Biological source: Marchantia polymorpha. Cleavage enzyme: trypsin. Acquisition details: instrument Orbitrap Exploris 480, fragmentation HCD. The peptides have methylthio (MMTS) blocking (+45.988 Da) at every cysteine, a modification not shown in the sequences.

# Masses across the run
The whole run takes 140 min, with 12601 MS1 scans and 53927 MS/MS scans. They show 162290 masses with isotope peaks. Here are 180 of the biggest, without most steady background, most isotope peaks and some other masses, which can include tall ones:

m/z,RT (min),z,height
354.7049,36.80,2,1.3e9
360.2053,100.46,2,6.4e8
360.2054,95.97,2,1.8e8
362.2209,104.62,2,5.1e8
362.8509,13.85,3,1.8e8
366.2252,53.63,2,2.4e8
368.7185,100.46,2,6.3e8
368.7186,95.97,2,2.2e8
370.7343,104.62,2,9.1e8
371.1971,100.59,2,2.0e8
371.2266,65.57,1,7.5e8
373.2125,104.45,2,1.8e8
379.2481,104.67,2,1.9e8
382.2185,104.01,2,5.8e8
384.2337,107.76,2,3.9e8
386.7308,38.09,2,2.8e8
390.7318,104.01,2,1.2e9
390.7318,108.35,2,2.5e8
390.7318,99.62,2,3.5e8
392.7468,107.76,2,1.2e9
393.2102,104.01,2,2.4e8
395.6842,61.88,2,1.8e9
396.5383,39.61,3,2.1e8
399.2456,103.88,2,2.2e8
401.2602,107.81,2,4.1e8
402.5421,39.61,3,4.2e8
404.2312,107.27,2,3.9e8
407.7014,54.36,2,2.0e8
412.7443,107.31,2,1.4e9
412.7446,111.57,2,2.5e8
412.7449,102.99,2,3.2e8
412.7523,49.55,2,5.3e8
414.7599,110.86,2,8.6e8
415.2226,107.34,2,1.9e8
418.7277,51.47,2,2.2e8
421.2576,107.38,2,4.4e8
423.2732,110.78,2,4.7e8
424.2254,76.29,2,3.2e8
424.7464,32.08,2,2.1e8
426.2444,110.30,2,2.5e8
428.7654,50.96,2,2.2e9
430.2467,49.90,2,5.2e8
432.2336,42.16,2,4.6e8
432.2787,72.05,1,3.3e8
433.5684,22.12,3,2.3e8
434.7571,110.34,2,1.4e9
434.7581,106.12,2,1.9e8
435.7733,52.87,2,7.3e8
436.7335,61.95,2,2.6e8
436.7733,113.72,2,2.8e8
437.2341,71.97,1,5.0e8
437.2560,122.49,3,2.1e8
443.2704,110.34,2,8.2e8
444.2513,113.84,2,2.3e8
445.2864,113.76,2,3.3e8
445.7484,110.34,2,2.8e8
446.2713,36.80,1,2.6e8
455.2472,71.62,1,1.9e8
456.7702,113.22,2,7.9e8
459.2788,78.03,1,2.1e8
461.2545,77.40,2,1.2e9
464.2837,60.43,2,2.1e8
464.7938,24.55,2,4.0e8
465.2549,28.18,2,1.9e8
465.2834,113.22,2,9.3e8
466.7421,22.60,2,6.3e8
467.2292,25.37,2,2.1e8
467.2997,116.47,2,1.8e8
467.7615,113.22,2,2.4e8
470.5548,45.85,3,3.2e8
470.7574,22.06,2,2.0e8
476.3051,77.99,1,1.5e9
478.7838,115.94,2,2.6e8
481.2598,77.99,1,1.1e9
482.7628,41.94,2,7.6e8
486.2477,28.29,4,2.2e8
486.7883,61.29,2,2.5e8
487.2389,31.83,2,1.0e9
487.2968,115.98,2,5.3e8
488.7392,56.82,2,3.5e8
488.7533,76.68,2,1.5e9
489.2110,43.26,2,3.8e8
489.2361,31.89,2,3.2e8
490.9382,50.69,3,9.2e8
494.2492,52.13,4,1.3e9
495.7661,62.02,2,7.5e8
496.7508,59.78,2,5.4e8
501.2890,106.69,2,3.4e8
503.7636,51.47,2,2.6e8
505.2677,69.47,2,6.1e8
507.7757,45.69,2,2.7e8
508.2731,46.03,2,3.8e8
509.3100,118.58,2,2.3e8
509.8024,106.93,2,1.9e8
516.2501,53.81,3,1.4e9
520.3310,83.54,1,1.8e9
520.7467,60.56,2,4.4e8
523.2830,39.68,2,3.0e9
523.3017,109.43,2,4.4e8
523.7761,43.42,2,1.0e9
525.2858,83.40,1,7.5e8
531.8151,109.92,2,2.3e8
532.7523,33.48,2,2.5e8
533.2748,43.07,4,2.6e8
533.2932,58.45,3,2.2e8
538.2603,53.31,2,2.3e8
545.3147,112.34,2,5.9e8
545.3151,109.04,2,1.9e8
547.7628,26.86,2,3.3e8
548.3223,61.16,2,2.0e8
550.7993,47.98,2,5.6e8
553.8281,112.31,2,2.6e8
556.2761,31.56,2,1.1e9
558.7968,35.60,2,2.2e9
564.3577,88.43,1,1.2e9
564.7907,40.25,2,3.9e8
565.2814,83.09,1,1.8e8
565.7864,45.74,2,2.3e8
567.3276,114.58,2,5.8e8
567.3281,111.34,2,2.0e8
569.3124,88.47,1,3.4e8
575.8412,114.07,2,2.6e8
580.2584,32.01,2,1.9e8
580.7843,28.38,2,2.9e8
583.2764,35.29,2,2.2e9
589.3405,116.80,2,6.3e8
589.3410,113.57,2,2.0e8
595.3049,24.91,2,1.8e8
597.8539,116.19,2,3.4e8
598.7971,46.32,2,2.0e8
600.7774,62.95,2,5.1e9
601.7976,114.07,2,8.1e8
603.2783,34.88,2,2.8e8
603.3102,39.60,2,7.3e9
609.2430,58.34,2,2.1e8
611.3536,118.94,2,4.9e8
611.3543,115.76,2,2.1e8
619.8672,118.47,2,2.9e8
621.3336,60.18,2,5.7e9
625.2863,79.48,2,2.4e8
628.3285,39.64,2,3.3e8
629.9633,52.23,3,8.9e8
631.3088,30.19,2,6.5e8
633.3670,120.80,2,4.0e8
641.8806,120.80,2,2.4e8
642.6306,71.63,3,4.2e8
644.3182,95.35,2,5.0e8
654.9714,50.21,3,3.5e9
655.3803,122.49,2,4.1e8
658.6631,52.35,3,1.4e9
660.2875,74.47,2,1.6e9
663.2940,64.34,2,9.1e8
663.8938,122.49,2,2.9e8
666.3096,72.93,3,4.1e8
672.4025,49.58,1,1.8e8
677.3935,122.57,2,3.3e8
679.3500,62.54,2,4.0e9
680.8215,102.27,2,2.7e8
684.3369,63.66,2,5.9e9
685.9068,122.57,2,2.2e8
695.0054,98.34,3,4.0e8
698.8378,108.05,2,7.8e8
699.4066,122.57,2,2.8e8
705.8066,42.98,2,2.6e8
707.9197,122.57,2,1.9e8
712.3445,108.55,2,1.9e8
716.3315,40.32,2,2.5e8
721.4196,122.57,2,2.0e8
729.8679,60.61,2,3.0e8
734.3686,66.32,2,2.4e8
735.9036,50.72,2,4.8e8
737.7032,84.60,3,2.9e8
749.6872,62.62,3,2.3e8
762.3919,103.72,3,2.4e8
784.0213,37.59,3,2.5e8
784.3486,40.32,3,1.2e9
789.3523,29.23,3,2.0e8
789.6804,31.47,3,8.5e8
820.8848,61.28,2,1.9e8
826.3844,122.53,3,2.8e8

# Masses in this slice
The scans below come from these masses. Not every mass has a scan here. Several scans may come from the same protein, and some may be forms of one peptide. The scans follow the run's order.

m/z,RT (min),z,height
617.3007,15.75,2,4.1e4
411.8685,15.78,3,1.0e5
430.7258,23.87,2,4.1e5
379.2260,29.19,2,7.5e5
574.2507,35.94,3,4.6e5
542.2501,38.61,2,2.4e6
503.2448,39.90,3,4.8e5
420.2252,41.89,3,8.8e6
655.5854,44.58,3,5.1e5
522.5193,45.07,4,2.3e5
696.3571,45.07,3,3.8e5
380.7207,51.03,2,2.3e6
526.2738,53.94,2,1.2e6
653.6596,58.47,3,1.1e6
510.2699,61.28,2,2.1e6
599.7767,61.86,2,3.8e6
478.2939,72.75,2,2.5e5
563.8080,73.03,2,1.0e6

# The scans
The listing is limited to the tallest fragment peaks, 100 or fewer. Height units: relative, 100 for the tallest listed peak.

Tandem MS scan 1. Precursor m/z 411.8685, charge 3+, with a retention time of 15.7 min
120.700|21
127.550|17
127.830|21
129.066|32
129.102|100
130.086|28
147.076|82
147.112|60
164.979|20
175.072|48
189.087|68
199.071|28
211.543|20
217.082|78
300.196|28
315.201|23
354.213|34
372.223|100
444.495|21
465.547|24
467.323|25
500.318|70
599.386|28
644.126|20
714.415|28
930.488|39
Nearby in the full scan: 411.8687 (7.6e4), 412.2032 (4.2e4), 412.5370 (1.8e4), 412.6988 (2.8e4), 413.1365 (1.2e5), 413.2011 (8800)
Interpreted peaks:
147.11	y(1) +K
315.20	y(3) +PA
372.22	y(4) +G
500.32	y(5) +K
599.39	y(6) +V
300.20	y(6)++
714.42	y(7) +D
930.49	y(9) +DT
175.07	b(2) +SS
129.10	y(1)-H2O
130.09	y(1)-NH3
354.21	y(4)-H2O
147.08	a(2)
189.09	internal SE-CO
199.07	internal SE-H2O
217.08	internal SE
Proposed sequence: SSEDTDVKGPAK, 0.99
Source protein: tRNA ligase phosphodiesterase domain-containing protein (Mp_1g05970, A0AAF6AM02)

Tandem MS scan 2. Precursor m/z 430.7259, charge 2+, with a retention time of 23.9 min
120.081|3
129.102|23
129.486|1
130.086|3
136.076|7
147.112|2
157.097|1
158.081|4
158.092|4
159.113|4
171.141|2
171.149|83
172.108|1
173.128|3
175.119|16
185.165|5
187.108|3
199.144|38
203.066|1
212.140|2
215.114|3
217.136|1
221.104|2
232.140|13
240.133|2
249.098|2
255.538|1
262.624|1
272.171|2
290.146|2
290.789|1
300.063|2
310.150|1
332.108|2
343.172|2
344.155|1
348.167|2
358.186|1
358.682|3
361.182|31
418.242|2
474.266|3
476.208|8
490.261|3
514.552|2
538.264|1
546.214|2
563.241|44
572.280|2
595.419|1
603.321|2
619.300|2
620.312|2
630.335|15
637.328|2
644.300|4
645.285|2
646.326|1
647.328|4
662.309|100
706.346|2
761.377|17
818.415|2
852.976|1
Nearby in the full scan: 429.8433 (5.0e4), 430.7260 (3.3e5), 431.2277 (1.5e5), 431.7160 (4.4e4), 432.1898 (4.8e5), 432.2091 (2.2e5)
Interpreted peaks:
175.12	y(1) +R
232.14	y(2) +G
361.18	y(3) +E
476.21	y(4) +D
563.24	y(5) +S
662.31	y(6) +V
761.38	y(7) +V
199.14	b(2) +VV
158.09	y(1)-NH3
215.11	y(2)-NH3
343.17	y(3)-H2O
344.16	y(3)-NH3
546.21	y(5)-NH3
644.30	y(6)-H2O
645.29	y(6)-NH3
171.15	a(2)
159.11	internal VS-CO
187.11	internal VS
203.07	internal SD
332.11	internal SDE
Proposed sequence: VVVSDEGR, 0.99
Source protein: Zn-dependent PLC domain-containing protein (AXG93_3242s1490, A0A176WK08)

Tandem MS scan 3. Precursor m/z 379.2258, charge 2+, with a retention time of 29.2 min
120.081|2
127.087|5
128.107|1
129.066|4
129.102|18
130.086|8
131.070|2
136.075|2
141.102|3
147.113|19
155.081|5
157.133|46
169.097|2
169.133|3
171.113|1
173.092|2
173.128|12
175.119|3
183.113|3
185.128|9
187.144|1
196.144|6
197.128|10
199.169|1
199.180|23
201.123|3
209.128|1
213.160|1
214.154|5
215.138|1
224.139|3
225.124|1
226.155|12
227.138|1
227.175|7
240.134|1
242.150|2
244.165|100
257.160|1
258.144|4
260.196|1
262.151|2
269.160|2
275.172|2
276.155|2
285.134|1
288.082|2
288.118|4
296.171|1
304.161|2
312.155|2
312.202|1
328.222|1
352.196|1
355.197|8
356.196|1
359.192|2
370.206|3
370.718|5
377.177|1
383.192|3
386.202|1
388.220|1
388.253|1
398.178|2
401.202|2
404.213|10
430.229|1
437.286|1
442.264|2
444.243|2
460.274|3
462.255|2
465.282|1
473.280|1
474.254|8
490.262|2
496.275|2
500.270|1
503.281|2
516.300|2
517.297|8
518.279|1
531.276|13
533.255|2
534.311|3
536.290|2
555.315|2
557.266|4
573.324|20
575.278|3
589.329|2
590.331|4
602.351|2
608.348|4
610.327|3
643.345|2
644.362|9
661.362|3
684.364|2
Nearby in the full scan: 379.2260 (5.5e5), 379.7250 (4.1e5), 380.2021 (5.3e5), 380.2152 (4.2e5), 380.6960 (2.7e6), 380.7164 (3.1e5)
Interpreted peaks:
147.11	y(1) +K
244.17	y(2) +P
359.19	y(3) +D
430.23	y(4) +A
531.28	y(5) +T
644.36	y(6) +L
227.18	b(2) +IL
328.22	b(3) +T
129.10	y(1)-H2O
130.09	y(1)-NH3
226.16	y(2)-H2O
227.14	y(2)-NH3
496.28	b(5)-H2O
199.18	a(2)
288.12	internal TAD
401.20	internal LTAD
Proposed sequence: ILTADPK, 0.99
Source protein: Succinate--CoA ligase [ADP-forming] subunit beta, mitochondrial (AXG93_1923s1180, A0A176VDU7)

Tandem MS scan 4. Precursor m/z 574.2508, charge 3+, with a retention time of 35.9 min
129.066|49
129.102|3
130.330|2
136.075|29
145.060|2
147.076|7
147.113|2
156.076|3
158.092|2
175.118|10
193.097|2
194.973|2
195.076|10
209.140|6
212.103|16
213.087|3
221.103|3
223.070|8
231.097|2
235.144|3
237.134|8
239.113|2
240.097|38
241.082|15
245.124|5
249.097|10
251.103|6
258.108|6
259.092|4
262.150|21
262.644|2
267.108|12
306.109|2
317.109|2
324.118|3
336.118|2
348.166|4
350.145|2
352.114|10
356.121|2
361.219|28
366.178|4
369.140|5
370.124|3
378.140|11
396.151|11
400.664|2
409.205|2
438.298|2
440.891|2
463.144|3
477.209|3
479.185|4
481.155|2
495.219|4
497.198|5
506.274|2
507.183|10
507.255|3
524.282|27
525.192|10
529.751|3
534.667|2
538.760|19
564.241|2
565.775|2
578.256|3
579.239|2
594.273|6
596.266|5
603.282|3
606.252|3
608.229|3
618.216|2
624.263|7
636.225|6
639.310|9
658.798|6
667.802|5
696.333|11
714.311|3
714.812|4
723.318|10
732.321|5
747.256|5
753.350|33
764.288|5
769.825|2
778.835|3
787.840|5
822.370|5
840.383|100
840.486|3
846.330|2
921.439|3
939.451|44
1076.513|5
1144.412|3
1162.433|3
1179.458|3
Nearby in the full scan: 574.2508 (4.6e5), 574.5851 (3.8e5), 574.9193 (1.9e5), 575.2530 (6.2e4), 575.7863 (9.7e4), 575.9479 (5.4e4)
Interpreted peaks:
175.12	y(1) +R
262.15	y(2) +S
361.22	y(3) +V
524.28	y(4) +Y
262.64	y(4)++
639.31	y(5) +D
696.33	y(6) +G
753.35	y(7) +G
840.38	y(8) +S
939.45	y(9) +V
1076.51	y(10) +H
538.76	y(10)++
603.28	y(11)++ +E
667.80	y(12)++ +E
732.32	y(13)++ +E
258.11	b(2) +EQ
158.09	y(1)-NH3
245.12	y(2)-NH3
506.27	y(4)-H2O
507.26	y(4)-NH3
822.37	y(8)-H2O
921.44	y(9)-H2O
529.75	y(10)-H2O++
594.27	y(11)-H2O++
658.80	y(12)-H2O++
723.32	y(13)-H2O++
787.84	y(14)-NH3++
240.10	b(2)-H2O
241.08	b(2)-NH3
369.14	b(3)-H2O
370.12	b(3)-NH3
764.29	b(6)-H2O
1179.46	b(11)-H2O
145.06	internal SG
209.14	internal HV-CO
231.10	internal EE-CO
237.13	internal HV
239.11	internal EH-CO
249.10	internal EH-H2O
259.09	internal EE
267.11	internal EH
317.11	internal SGGD
336.12	internal GDY
348.17	internal EHV-H2O
366.18	internal EHV
378.14	internal EEH-H2O
396.15	internal EEH
495.22	internal EEHV
525.19	internal EEEH
136.08	imm(Y)
Proposed sequence: EQEEEHVSGGDYVSR, 0.99
Source protein: U3 small nucleolar RNA-associated protein 18 homolog (AXG93_167s1380, A0A176WNC4)

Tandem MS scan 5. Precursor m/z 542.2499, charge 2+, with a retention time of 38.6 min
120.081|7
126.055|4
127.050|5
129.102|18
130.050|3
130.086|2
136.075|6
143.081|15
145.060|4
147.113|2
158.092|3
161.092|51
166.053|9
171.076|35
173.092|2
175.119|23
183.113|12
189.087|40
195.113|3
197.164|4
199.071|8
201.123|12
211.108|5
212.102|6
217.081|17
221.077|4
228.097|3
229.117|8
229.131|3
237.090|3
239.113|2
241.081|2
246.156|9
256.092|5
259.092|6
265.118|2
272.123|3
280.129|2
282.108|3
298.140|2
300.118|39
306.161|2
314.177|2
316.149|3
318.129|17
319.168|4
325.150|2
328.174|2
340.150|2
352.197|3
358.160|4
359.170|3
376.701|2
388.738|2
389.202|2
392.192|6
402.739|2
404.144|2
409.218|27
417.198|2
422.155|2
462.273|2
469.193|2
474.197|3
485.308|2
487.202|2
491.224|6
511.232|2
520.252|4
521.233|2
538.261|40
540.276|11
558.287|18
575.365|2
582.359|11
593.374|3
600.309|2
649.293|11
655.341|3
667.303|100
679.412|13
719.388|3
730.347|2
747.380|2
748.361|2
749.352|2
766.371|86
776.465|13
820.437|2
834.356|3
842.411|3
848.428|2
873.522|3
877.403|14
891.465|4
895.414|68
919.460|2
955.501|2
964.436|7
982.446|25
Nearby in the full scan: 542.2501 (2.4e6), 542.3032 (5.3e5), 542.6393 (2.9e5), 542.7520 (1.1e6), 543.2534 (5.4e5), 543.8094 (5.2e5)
Interpreted peaks:
175.12	y(1) +R
246.16	y(2) +A
409.22	y(3) +Y
538.26	y(4) +E
667.30	y(5) +E
766.37	y(6) +V
895.41	y(7) +E
982.45	y(8) +S
189.09	b(2) +TS
318.13	b(3) +E
417.20	b(4) +V
158.09	y(1)-NH3
229.13	y(2)-NH3
392.19	y(3)-NH3
520.25	y(4)-H2O
521.23	y(4)-NH3
649.29	y(5)-H2O
325.15	y(5)-H2O++
748.36	y(6)-H2O
749.35	y(6)-NH3
877.40	y(7)-H2O
964.44	y(8)-H2O
171.08	b(2)-H2O
300.12	b(3)-H2O
161.09	a(2)
389.20	a(4)
199.07	internal SE-H2O
201.12	internal EV-CO
211.11	internal EV-H2O
217.08	internal SE
229.12	internal EV
241.08	internal EE-H2O
259.09	internal EE
298.14	internal SEV-H2O
316.15	internal SEV
340.15	internal EVE-H2O
358.16	internal EVE
404.14	internal EEY-H2O
422.16	internal EEY
487.20	internal EVEE
136.08	imm(Y)
Proposed sequence: TSEVEEYAR, 0.99
Source protein: Succinate--CoA ligase [ADP-forming] subunit beta, mitochondrial (AXG93_1923s1180, A0A176VDU7)
Looks chimeric with: KQEATPPPPPPPVAAK (3+, m/z 542.30): y(1) 147.11, y(5) 485.31, b(5) 558.29, y(6) 582.36, b(6) 655.34, y(7) 679.41, y(8) 776.47, y(9) 873.52

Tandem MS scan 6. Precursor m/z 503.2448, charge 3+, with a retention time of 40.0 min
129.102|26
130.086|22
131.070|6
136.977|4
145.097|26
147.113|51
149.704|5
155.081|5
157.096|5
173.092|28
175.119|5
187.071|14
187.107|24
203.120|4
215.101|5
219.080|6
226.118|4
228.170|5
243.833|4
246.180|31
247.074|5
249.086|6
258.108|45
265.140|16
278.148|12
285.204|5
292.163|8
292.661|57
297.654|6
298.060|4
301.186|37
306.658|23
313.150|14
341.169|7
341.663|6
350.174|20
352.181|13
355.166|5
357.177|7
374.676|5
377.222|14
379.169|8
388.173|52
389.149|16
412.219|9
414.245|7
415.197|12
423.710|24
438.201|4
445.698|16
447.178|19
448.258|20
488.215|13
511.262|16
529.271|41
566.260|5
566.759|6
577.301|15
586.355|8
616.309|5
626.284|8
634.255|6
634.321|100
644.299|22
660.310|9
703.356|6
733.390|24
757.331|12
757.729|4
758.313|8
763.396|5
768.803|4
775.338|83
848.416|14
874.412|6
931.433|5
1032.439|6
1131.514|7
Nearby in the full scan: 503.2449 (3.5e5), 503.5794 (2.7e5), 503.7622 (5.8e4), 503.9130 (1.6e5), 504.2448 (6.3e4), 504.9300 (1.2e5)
Interpreted peaks:
147.11	y(1) +K
246.18	y(2) +V
377.22	y(3) +M
448.26	y(4) +A
577.30	y(5) +E
634.32	y(6) +G
733.39	y(7) +V
848.42	y(8) +D
285.20	b(2) +RK
414.25	b(3) +E
529.27	b(4) +D
265.14	b(4)++
660.31	b(5) +M
775.34	b(6) +D
388.17	b(6)++
874.41	b(7) +V
931.43	b(8) +G
1131.51	b(10) +EA
566.26	b(10)++
129.10	y(1)-H2O
130.09	y(1)-NH3
228.17	y(2)-H2O
616.31	y(6)-H2O
511.26	b(4)-H2O
757.33	b(6)-H2O
758.31	b(6)-NH3
379.17	b(6)-H2O++
157.10	internal VG
187.07	internal GE
187.11	internal DV-CO
215.10	internal DV
219.08	internal DM-CO
247.07	internal DM
258.11	internal GEA
357.18	internal VGEA
389.15	internal GEAM
566.76	b(10)++ isotope
Proposed sequence: RKEDMDVGEAMVK, 0.99
Source protein: Bms1-type G domain-containing protein (AXG93_3265s1030, A0A176VMA5)

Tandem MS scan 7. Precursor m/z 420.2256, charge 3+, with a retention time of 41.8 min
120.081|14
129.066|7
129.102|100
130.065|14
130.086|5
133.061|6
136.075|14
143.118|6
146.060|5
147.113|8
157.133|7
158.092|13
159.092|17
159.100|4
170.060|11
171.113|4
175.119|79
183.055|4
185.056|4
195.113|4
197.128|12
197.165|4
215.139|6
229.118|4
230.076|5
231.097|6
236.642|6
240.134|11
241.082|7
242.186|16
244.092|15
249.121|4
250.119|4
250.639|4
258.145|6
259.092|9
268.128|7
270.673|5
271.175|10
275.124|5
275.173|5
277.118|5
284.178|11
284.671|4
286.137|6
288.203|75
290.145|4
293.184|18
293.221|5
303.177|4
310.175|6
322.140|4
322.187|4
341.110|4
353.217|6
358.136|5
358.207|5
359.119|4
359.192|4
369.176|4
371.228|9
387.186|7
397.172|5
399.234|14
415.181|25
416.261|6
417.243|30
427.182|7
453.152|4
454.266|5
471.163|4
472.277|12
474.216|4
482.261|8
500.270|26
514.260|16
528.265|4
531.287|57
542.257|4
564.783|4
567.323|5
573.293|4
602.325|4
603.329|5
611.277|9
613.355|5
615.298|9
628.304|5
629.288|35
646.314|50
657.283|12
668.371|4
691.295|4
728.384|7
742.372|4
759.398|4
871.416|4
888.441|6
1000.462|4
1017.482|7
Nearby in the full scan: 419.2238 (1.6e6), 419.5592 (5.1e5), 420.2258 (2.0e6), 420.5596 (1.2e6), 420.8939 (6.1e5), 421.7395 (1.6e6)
Interpreted peaks:
175.12	y(1) +R
288.20	y(2) +I
417.24	y(3) +E
531.29	y(4) +N
646.31	y(5) +D
759.40	y(6) +I
888.44	y(7) +E
1017.48	y(8) +E
573.29	y(9)++ +K
242.19	b(2) +LK
371.23	b(3) +E
500.27	b(4) +E
250.64	b(4)++
613.36	b(5) +I
728.38	b(6) +D
158.09	y(1)-NH3
271.18	y(2)-NH3
399.23	y(3)-H2O
514.26	y(4)-NH3
628.30	y(5)-H2O
629.29	y(5)-NH3
742.37	y(6)-NH3
871.42	y(7)-NH3
1000.46	y(8)-NH3
564.78	y(9)-NH3++
353.22	b(3)-H2O
482.26	b(4)-H2O
472.28	a(4)
229.12	internal ID
230.08	internal DN
231.10	internal EE-CO
240.13	internal KE-H2O
241.08	internal EE-H2O
244.09	internal NE
258.15	internal KE
259.09	internal EE
341.11	internal DNE-H2O
359.12	internal DNE
369.18	internal KEE-H2O
387.19	internal KEE
Proposed sequence: LKEEIDNEIR, 0.99
Source protein: Zn-dependent PLC domain-containing protein (AXG93_3242s1490, A0A176WK08)

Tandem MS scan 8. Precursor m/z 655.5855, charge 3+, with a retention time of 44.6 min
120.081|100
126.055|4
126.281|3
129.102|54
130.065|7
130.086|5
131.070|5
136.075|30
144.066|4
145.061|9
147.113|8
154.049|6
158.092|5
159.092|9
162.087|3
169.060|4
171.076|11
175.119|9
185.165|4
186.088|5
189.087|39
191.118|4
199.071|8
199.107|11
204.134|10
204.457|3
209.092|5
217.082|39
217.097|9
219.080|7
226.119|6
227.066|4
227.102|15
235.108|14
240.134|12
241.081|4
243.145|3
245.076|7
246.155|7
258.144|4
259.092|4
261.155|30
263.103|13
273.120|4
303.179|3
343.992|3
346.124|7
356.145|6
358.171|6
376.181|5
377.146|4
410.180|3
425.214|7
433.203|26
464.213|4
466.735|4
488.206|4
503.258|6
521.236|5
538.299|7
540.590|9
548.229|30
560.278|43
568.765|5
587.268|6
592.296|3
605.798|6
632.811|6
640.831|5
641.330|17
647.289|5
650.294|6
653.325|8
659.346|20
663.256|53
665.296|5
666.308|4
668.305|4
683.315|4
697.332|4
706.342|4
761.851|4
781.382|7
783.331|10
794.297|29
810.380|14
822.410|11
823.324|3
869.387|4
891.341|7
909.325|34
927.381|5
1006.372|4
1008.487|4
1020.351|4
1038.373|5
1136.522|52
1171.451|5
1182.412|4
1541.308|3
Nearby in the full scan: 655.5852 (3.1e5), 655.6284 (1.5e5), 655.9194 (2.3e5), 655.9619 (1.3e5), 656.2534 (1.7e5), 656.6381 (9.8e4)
Interpreted peaks:
147.11	y(1) +K
204.13	y(2) +G
261.16	y(3) +G
376.18	y(4) +D
433.20	y(5) +G
548.23	y(6) +D
663.26	y(7) +D
794.30	y(8) +M
909.33	y(9) +D
1038.37	y(10) +E
1182.41	y(12) +GS
263.10	b(2) +FD
377.15	b(3) +N
668.31	b(5) +KY
783.33	b(6) +D
927.38	b(8) +GS
1171.45	b(10) +ED
129.10	y(1)-H2O
130.09	y(1)-NH3
243.15	y(3)-H2O
358.17	y(4)-H2O
1020.35	y(10)-H2O
650.29	b(5)-H2O
823.32	b(7)-NH3
235.11	a(2)
145.06	internal GS
189.09	internal SE-CO
199.07	internal SE-H2O
217.08	internal SE
227.07	internal ED-H2O
245.08	internal ED
464.21	internal KYDG
521.24	internal DNKY
120.08	imm(F)
136.08	imm(Y)
Proposed sequence: FDNKYDGSEDMDDGDGGK, 0.99
Source protein: Bms1-type G domain-containing protein (AXG93_3265s1030, A0A176VMA5)

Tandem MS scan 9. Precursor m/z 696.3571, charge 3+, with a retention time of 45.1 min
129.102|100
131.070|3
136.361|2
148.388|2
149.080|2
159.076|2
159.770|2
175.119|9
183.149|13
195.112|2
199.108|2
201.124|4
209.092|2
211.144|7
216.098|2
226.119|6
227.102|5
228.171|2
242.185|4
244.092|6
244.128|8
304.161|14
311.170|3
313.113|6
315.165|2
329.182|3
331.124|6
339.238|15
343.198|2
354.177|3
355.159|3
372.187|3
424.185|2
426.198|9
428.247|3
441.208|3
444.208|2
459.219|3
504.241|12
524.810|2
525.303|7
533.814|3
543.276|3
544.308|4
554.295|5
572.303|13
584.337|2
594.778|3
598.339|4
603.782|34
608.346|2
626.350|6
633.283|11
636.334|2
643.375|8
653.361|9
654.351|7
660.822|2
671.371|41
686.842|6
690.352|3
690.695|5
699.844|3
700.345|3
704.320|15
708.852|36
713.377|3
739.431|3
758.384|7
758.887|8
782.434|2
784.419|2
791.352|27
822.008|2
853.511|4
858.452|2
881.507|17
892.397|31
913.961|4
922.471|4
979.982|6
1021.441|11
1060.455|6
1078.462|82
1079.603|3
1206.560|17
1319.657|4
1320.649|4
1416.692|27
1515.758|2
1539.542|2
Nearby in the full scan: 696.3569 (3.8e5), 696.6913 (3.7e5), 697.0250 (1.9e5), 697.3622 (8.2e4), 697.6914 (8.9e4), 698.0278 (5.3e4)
Interpreted peaks:
175.12	y(1) +R
304.16	y(2) +E
504.24	y(4) +AE
633.28	y(5) +E
704.32	y(6) +A
791.35	y(7) +S
892.40	y(8) +T
1021.44	y(9) +E
1078.46	y(10) +G
1206.56	y(11) +K
603.78	y(11)++
1416.69	y(13) +PL
708.85	y(13)++
1515.76	y(14) +V
758.38	y(14)++
922.47	y(17)++ +QSL
979.98	y(18)++ +D
244.13	b(2) +KD
372.19	b(3) +Q
459.22	b(4) +S
572.30	b(5) +L
671.37	b(6) +V
881.51	b(8) +PL
533.81	b(10)++ +KG
598.34	b(11)++ +E
1060.46	y(10)-H2O
594.78	y(11)-H2O++
699.84	y(13)-H2O++
913.96	y(17)-NH3++
226.12	b(2)-H2O
227.10	b(2)-NH3
354.18	b(3)-H2O
355.16	b(3)-NH3
441.21	b(4)-H2O
554.30	b(5)-H2O
653.36	b(6)-H2O
654.35	b(6)-NH3
524.81	b(10)-H2O++
525.30	b(10)-NH3++
544.31	a(5)
643.38	a(6)
853.51	a(8)
690.35	precursor-H2O+++
159.08	internal SA
183.15	internal PL-CO
201.12	internal SL
211.14	internal PL
216.10	internal QS
242.19	internal LK
244.09	internal DQ
311.17	internal QSL-H2O
313.11	internal DQS-H2O
315.17	internal KGE
329.18	internal QSL
331.12	internal DQS
339.24	internal PLK
428.25	internal QSLV
444.21	internal DQSL
626.35	internal PLKGET
700.35	y(13)-H2O++ isotope
758.89	y(14)++ isotope
Proposed sequence: KDQSLVPLKGETSAEAEER, 0.99
Source protein: Bms1-type G domain-containing protein (AXG93_3265s1030, A0A176VMA5)

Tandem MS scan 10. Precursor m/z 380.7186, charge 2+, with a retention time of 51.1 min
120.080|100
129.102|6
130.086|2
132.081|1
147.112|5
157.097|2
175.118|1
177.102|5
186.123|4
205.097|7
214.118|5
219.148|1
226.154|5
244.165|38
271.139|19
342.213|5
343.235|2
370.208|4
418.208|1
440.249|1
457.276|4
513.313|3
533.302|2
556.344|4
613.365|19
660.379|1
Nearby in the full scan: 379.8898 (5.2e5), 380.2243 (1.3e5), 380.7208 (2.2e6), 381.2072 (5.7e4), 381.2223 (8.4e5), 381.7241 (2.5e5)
Interpreted peaks:
147.11	y(1) +K
244.17	y(2) +P
343.24	y(3) +V
457.28	y(4) +N
556.34	y(5) +V
613.37	y(6) +G
205.10	b(2) +FG
418.21	b(4) +VN
129.10	y(1)-H2O
130.09	y(1)-NH3
226.15	y(2)-H2O
440.25	y(4)-NH3
177.10	a(2)
157.10	internal GV
186.12	internal VN-CO
214.12	internal VN
271.14	internal GVN
370.21	internal GVNV
120.08	imm(F)
Proposed sequence: FGVNVPK, 0.90
Source protein: Succinate--CoA ligase [ADP-forming] subunit beta, mitochondrial (AXG93_1923s1180, A0A176VDU7)

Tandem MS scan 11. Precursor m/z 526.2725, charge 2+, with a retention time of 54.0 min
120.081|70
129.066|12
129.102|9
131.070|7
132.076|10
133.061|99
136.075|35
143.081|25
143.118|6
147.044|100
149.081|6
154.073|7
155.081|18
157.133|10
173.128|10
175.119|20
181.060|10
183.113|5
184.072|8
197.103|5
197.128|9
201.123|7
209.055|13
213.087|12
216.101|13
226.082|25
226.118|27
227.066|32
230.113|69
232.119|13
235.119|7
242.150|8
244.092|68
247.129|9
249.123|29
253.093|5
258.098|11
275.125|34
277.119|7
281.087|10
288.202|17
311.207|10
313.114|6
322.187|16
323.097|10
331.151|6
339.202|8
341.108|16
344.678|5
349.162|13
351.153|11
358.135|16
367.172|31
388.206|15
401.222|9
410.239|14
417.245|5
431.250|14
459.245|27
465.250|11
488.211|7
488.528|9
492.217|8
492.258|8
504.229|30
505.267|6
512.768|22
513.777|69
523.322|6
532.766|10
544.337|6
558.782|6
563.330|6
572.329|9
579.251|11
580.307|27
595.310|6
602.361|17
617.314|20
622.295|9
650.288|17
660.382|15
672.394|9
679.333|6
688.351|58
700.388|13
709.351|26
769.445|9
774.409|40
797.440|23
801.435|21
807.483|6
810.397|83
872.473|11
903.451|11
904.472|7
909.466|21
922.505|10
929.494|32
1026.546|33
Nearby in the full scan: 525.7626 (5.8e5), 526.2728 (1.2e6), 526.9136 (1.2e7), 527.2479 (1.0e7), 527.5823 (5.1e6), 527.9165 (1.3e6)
Interpreted peaks:
175.12	y(1) +R
288.20	y(2) +L
417.25	y(3) +E
580.31	y(4) +Y
709.35	y(5) +E
810.40	y(6) +T
909.47	y(7) +V
143.08	b(2) +AA
242.15	b(3) +V
136.08	imm(Y)
Proposed sequence: AAVTEYELR, 0.90
Source protein: Cyclic nucleotide-binding domain-containing protein (Mp_1g00840, A0AAF6AK29)

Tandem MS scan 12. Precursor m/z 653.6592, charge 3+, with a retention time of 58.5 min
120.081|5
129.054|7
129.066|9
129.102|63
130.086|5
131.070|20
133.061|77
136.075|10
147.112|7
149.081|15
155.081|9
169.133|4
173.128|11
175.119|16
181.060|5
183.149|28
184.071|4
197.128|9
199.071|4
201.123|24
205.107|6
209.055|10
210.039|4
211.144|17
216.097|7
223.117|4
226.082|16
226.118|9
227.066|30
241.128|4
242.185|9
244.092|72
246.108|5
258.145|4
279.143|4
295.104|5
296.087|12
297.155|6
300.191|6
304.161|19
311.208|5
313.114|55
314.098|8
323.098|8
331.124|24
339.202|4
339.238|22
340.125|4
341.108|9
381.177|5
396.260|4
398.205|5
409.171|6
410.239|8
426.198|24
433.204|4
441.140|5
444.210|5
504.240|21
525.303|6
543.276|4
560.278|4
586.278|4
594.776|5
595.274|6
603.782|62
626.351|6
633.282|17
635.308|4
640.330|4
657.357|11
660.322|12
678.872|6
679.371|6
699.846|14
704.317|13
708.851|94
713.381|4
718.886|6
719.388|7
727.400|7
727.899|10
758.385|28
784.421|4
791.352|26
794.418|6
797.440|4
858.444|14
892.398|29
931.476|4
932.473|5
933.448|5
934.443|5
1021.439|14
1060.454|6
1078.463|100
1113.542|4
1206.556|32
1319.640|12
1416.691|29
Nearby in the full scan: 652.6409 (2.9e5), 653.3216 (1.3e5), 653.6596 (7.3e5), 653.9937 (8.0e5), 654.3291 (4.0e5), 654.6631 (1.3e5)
Against scan 9, this peptide measures about 128.09 Da lighter. Shared peaks include scan 9's y(8), y(9), y(10), y(11), y(11)++, y(13), y(13)++ and y(14)++. Shifted by that mass, divided by the ion's charge: that scan's b(3) to 244.09 (b(2) here), b(4) to 331.12 (b(3) here), b(5) to 444.21 (b(4) here), b(6) to 543.28 (b(5) here), y(17)++ to 858.44 (y(16)++ here).
Interpreted peaks:
175.12	y(1) +R
304.16	y(2) +E
433.20	y(3) +E
504.24	y(4) +A
633.28	y(5) +E
704.32	y(6) +A
791.35	y(7) +S
892.40	y(8) +T
1021.44	y(9) +E
1078.46	y(10) +G
1206.56	y(11) +K
603.78	y(11)++
1319.64	y(12) +L
660.32	y(12)++
1416.69	y(13) +P
708.85	y(13)++
758.39	y(14)++ +V
858.44	y(16)++ +SL
244.09	b(2) +DQ
331.12	b(3) +S
444.21	b(4) +L
543.28	b(5) +V
640.33	b(6) +P
1060.45	y(10)-H2O
594.78	y(11)-H2O++
595.27	y(11)-NH3++
699.85	y(13)-H2O++
226.08	b(2)-H2O
227.07	b(2)-NH3
313.11	b(3)-H2O
314.10	b(3)-NH3
426.20	b(4)-H2O
216.10	a(2)
169.13	internal VP-CO
173.13	internal SL-CO
183.15	internal PL-CO
197.13	internal VP
201.12	internal SL
211.14	internal PL
242.19	internal LK
300.19	internal SLV
339.24	internal PLK
396.26	internal PLKG
525.30	internal PLKGE
626.35	internal PLKGET
Proposed sequence: DQSLVPLKGETSAEAEER, 0.99
Source protein: Bms1-type G domain-containing protein (AXG93_3265s1030, A0A176VMA5)

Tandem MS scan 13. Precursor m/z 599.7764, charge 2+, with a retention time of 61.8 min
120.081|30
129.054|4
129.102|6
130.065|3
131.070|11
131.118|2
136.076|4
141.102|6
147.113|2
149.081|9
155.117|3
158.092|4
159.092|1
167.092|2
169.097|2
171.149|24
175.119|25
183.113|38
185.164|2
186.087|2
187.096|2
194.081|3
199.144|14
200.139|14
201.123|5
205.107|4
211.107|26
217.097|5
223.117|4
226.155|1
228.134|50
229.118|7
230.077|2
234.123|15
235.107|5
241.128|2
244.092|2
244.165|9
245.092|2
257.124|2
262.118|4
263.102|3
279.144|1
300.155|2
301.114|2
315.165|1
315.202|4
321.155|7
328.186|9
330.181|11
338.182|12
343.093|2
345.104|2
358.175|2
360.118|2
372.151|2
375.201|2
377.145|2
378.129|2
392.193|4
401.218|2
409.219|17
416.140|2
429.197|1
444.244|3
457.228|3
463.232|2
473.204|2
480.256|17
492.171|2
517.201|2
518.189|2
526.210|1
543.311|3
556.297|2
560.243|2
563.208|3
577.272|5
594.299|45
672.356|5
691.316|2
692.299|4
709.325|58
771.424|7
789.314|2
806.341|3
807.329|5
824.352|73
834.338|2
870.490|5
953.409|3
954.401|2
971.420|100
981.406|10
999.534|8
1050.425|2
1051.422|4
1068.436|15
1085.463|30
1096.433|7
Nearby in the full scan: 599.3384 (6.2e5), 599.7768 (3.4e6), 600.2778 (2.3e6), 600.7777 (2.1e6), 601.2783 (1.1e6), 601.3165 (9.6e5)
Interpreted peaks:
175.12	y(1) +R
338.18	y(2) +Y
409.22	y(3) +A
480.26	y(4) +A
594.30	y(5) +N
709.33	y(6) +D
824.35	y(7) +D
971.42	y(8) +F
1085.46	y(9) +N
228.13	b(2) +LN
375.20	b(3) +F
158.09	y(1)-NH3
321.16	y(2)-NH3
392.19	y(3)-NH3
463.23	y(4)-NH3
577.27	y(5)-NH3
691.32	y(6)-H2O
692.30	y(6)-NH3
806.34	y(7)-H2O
807.33	y(7)-NH3
953.41	y(8)-H2O
954.40	y(8)-NH3
1068.44	y(9)-NH3
211.11	b(2)-NH3
358.18	b(3)-NH3
473.20	b(4)-NH3
200.14	a(2)
186.09	internal NA
230.08	internal DN
234.12	internal NF-CO
235.11	internal AY
257.12	internal NAA
262.12	internal NF
263.10	internal FD
301.11	internal DNA
345.10	internal DDN
372.15	internal DNAA
377.15	internal NFD
378.13	internal FDD
416.14	internal DDNA
492.17	internal NFDD
120.08	imm(F)
136.08	imm(Y)
Proposed sequence: LNFDDNAAYR, 0.99
Source protein: Succinate--CoA ligase [ADP-forming] subunit beta, mitochondrial (AXG93_1923s1180, A0A176VDU7)
Looks chimeric with: VVEVVEVEAPK (2+, m/z 599.34): y(1) 147.11, b(2) 199.14, y(2) 244.17, y(3) 315.20, b(3) 328.19, y(4) 444.24, y(5) 543.31, y(6) 672.36, y(7) 771.42, y(8) 870.49, y(9) 999.53

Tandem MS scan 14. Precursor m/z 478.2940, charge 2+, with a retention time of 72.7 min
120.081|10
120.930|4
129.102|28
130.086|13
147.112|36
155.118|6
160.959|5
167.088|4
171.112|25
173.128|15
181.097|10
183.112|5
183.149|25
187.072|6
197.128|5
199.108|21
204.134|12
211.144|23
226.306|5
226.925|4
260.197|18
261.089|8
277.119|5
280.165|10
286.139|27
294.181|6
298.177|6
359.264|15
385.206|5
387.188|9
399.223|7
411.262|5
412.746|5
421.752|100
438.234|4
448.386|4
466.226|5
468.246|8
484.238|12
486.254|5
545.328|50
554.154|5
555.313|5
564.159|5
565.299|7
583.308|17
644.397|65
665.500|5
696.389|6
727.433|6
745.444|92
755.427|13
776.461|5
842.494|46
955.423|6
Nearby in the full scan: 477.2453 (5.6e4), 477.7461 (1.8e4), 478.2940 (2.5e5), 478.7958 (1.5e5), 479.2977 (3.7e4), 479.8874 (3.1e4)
Interpreted peaks:
147.11	y(1) +K
260.20	y(2) +L
359.26	y(3) +V
545.33	y(5) +GE
644.40	y(6) +V
745.44	y(7) +T
842.49	y(8) +P
421.75	y(8)++
211.14	b(2) +LP
411.26	b(4) +TV
696.39	b(7) +GEV
129.10	y(1)-H2O
130.09	y(1)-NH3
727.43	y(7)-H2O
412.75	y(8)-H2O++
294.18	b(3)-H2O
183.15	a(2)
171.11	internal PT-CO
181.10	internal PT-H2O
187.07	internal GE
199.11	internal PT
280.17	internal PTV-H2O
286.14	internal VGE
298.18	internal PTV
385.21	internal VGEV
387.19	internal TVGE
399.22	internal GEVL
484.24	internal PTVGE
583.31	internal PTVGEV
Proposed sequence: LPTVGEVLK, 0.99
Source protein: ABC transporter domain-containing protein (AXG93_4888s1000, A0A176VIV4)

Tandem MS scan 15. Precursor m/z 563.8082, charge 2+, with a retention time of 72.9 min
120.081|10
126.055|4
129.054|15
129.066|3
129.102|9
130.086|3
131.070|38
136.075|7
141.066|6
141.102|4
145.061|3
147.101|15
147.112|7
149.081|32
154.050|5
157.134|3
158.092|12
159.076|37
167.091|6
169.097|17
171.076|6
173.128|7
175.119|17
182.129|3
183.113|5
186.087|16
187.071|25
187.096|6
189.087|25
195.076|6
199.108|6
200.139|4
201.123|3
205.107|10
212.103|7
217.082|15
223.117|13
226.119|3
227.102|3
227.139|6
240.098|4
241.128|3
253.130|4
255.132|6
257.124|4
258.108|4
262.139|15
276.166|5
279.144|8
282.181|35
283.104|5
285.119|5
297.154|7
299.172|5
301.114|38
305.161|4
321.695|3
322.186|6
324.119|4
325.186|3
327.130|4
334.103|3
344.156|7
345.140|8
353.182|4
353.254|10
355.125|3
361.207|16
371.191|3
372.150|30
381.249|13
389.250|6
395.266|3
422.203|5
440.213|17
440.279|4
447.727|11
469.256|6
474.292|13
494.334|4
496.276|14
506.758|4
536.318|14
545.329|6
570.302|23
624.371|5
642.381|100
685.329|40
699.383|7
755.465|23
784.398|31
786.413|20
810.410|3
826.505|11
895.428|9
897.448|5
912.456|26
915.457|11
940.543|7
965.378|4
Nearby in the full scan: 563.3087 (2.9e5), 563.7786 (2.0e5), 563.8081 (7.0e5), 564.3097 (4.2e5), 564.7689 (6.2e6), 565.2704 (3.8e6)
Interpreted peaks:
147.11	y(1) +K
262.14	y(2) +D
361.21	y(3) +V
474.29	y(4) +L
545.33	y(5) +A
642.38	y(6) +P
321.70	y(6)++
755.47	y(7) +L
826.51	y(8) +A
940.54	y(9) +N
187.07	b(2) +DA
301.11	b(3) +N
372.15	b(4) +A
129.10	y(1)-H2O
130.09	y(1)-NH3
624.37	y(6)-H2O
283.10	b(3)-H2O
355.13	b(4)-NH3
159.08	a(2)
344.16	a(4)
257.12	internal ANA
282.18	internal ALP
299.17	internal NAL
381.25	internal PALV
395.27	internal LPAL
496.28	internal PALVD
Proposed sequence: DANALPALVDK, 0.99
Source protein: tRNA ligase phosphodiesterase domain-containing protein (Mp_1g05970, A0AAF6AM02)
Looks chimeric with: SEQVDTFFR (2+, m/z 564.77): y(1) 175.12, b(2) 217.08, y(2) 322.19, b(3) 345.14, y(3) 469.26, y(4) 570.30, y(5) 685.33, y(6) 784.40, y(7) 912.46

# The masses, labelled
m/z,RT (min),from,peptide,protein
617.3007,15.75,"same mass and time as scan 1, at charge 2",SSEDTDVKGPAK,tRNA ligase phosphodiesterase domain-containing protein (A0AAF6AM02)
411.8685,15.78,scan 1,SSEDTDVKGPAK,tRNA ligase phosphodiesterase domain-containing protein (A0AAF6AM02)
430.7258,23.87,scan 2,VVVSDEGR,Zn-dependent PLC domain-containing protein (A0A176WK08)
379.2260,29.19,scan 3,ILTADPK,"Succinate--CoA ligase [ADP-forming] subunit beta, mitochondrial (A0A176VDU7)"
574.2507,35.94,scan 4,EQEEEHVSGGDYVSR,U3 small nucleolar RNA-associated protein 18 homolog (A0A176WNC4)
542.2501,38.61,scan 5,TSEVEEYAR,"Succinate--CoA ligase [ADP-forming] subunit beta, mitochondrial (A0A176VDU7)"
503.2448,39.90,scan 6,RKEDMDVGEAMVK,Bms1-type G domain-containing protein (A0A176VMA5)
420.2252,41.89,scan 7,LKEEIDNEIR,Zn-dependent PLC domain-containing protein (A0A176WK08)
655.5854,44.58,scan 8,FDNKYDGSEDMDDGDGGK,Bms1-type G domain-containing protein (A0A176VMA5)
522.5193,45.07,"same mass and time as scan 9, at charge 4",KDQSLVPLKGETSAEAEER,Bms1-type G domain-containing protein (A0A176VMA5)
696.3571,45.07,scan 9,KDQSLVPLKGETSAEAEER,Bms1-type G domain-containing protein (A0A176VMA5)
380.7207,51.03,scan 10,FGVNVPK,"Succinate--CoA ligase [ADP-forming] subunit beta, mitochondrial (A0A176VDU7)"
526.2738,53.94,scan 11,AAVTEYELR,Cyclic nucleotide-binding domain-containing protein (A0AAF6AK29)
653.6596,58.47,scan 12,DQSLVPLKGETSAEAEER,Bms1-type G domain-containing protein (A0A176VMA5)
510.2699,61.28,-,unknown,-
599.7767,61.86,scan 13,LNFDDNAAYR,"Succinate--CoA ligase [ADP-forming] subunit beta, mitochondrial (A0A176VDU7)"
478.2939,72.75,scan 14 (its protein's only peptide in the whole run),LPTVGEVLK,ABC transporter domain-containing protein (A0A176VIV4) (rests on one peptide)
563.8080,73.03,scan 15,DANALPALVDK,tRNA ligase phosphodiesterase domain-containing protein (A0AAF6AM02)

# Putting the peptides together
- Scans 1 and 15: 2 peptides of tRNA ligase phosphodiesterase domain-containing protein (Mp_1g05970, A0AAF6AM02). These scans cover residues 96-107 and 1104-1114 of its 1135 residues.
- Scans 2 and 7: 2 peptides of Zn-dependent PLC domain-containing protein (AXG93_3242s1490, A0A176WK08). These scans cover residues 24-31 and 150-159 of its 164 residues.
- Scans 3, 5, 10 and 13: 4 peptides of Succinate--CoA ligase [ADP-forming] subunit beta, mitochondrial (AXG93_1923s1180, A0A176VDU7). These scans cover residues 57-63, 116-124, 266-275 and 354-360 of its 491 residues.
- Scans 6, 8, 9 and 12: 4 peptides of Bms1-type G domain-containing protein (AXG93_3265s1030, A0A176VMA5). These scans cover residues 384-396, 819-837 and 848-865 of its 1458 residues.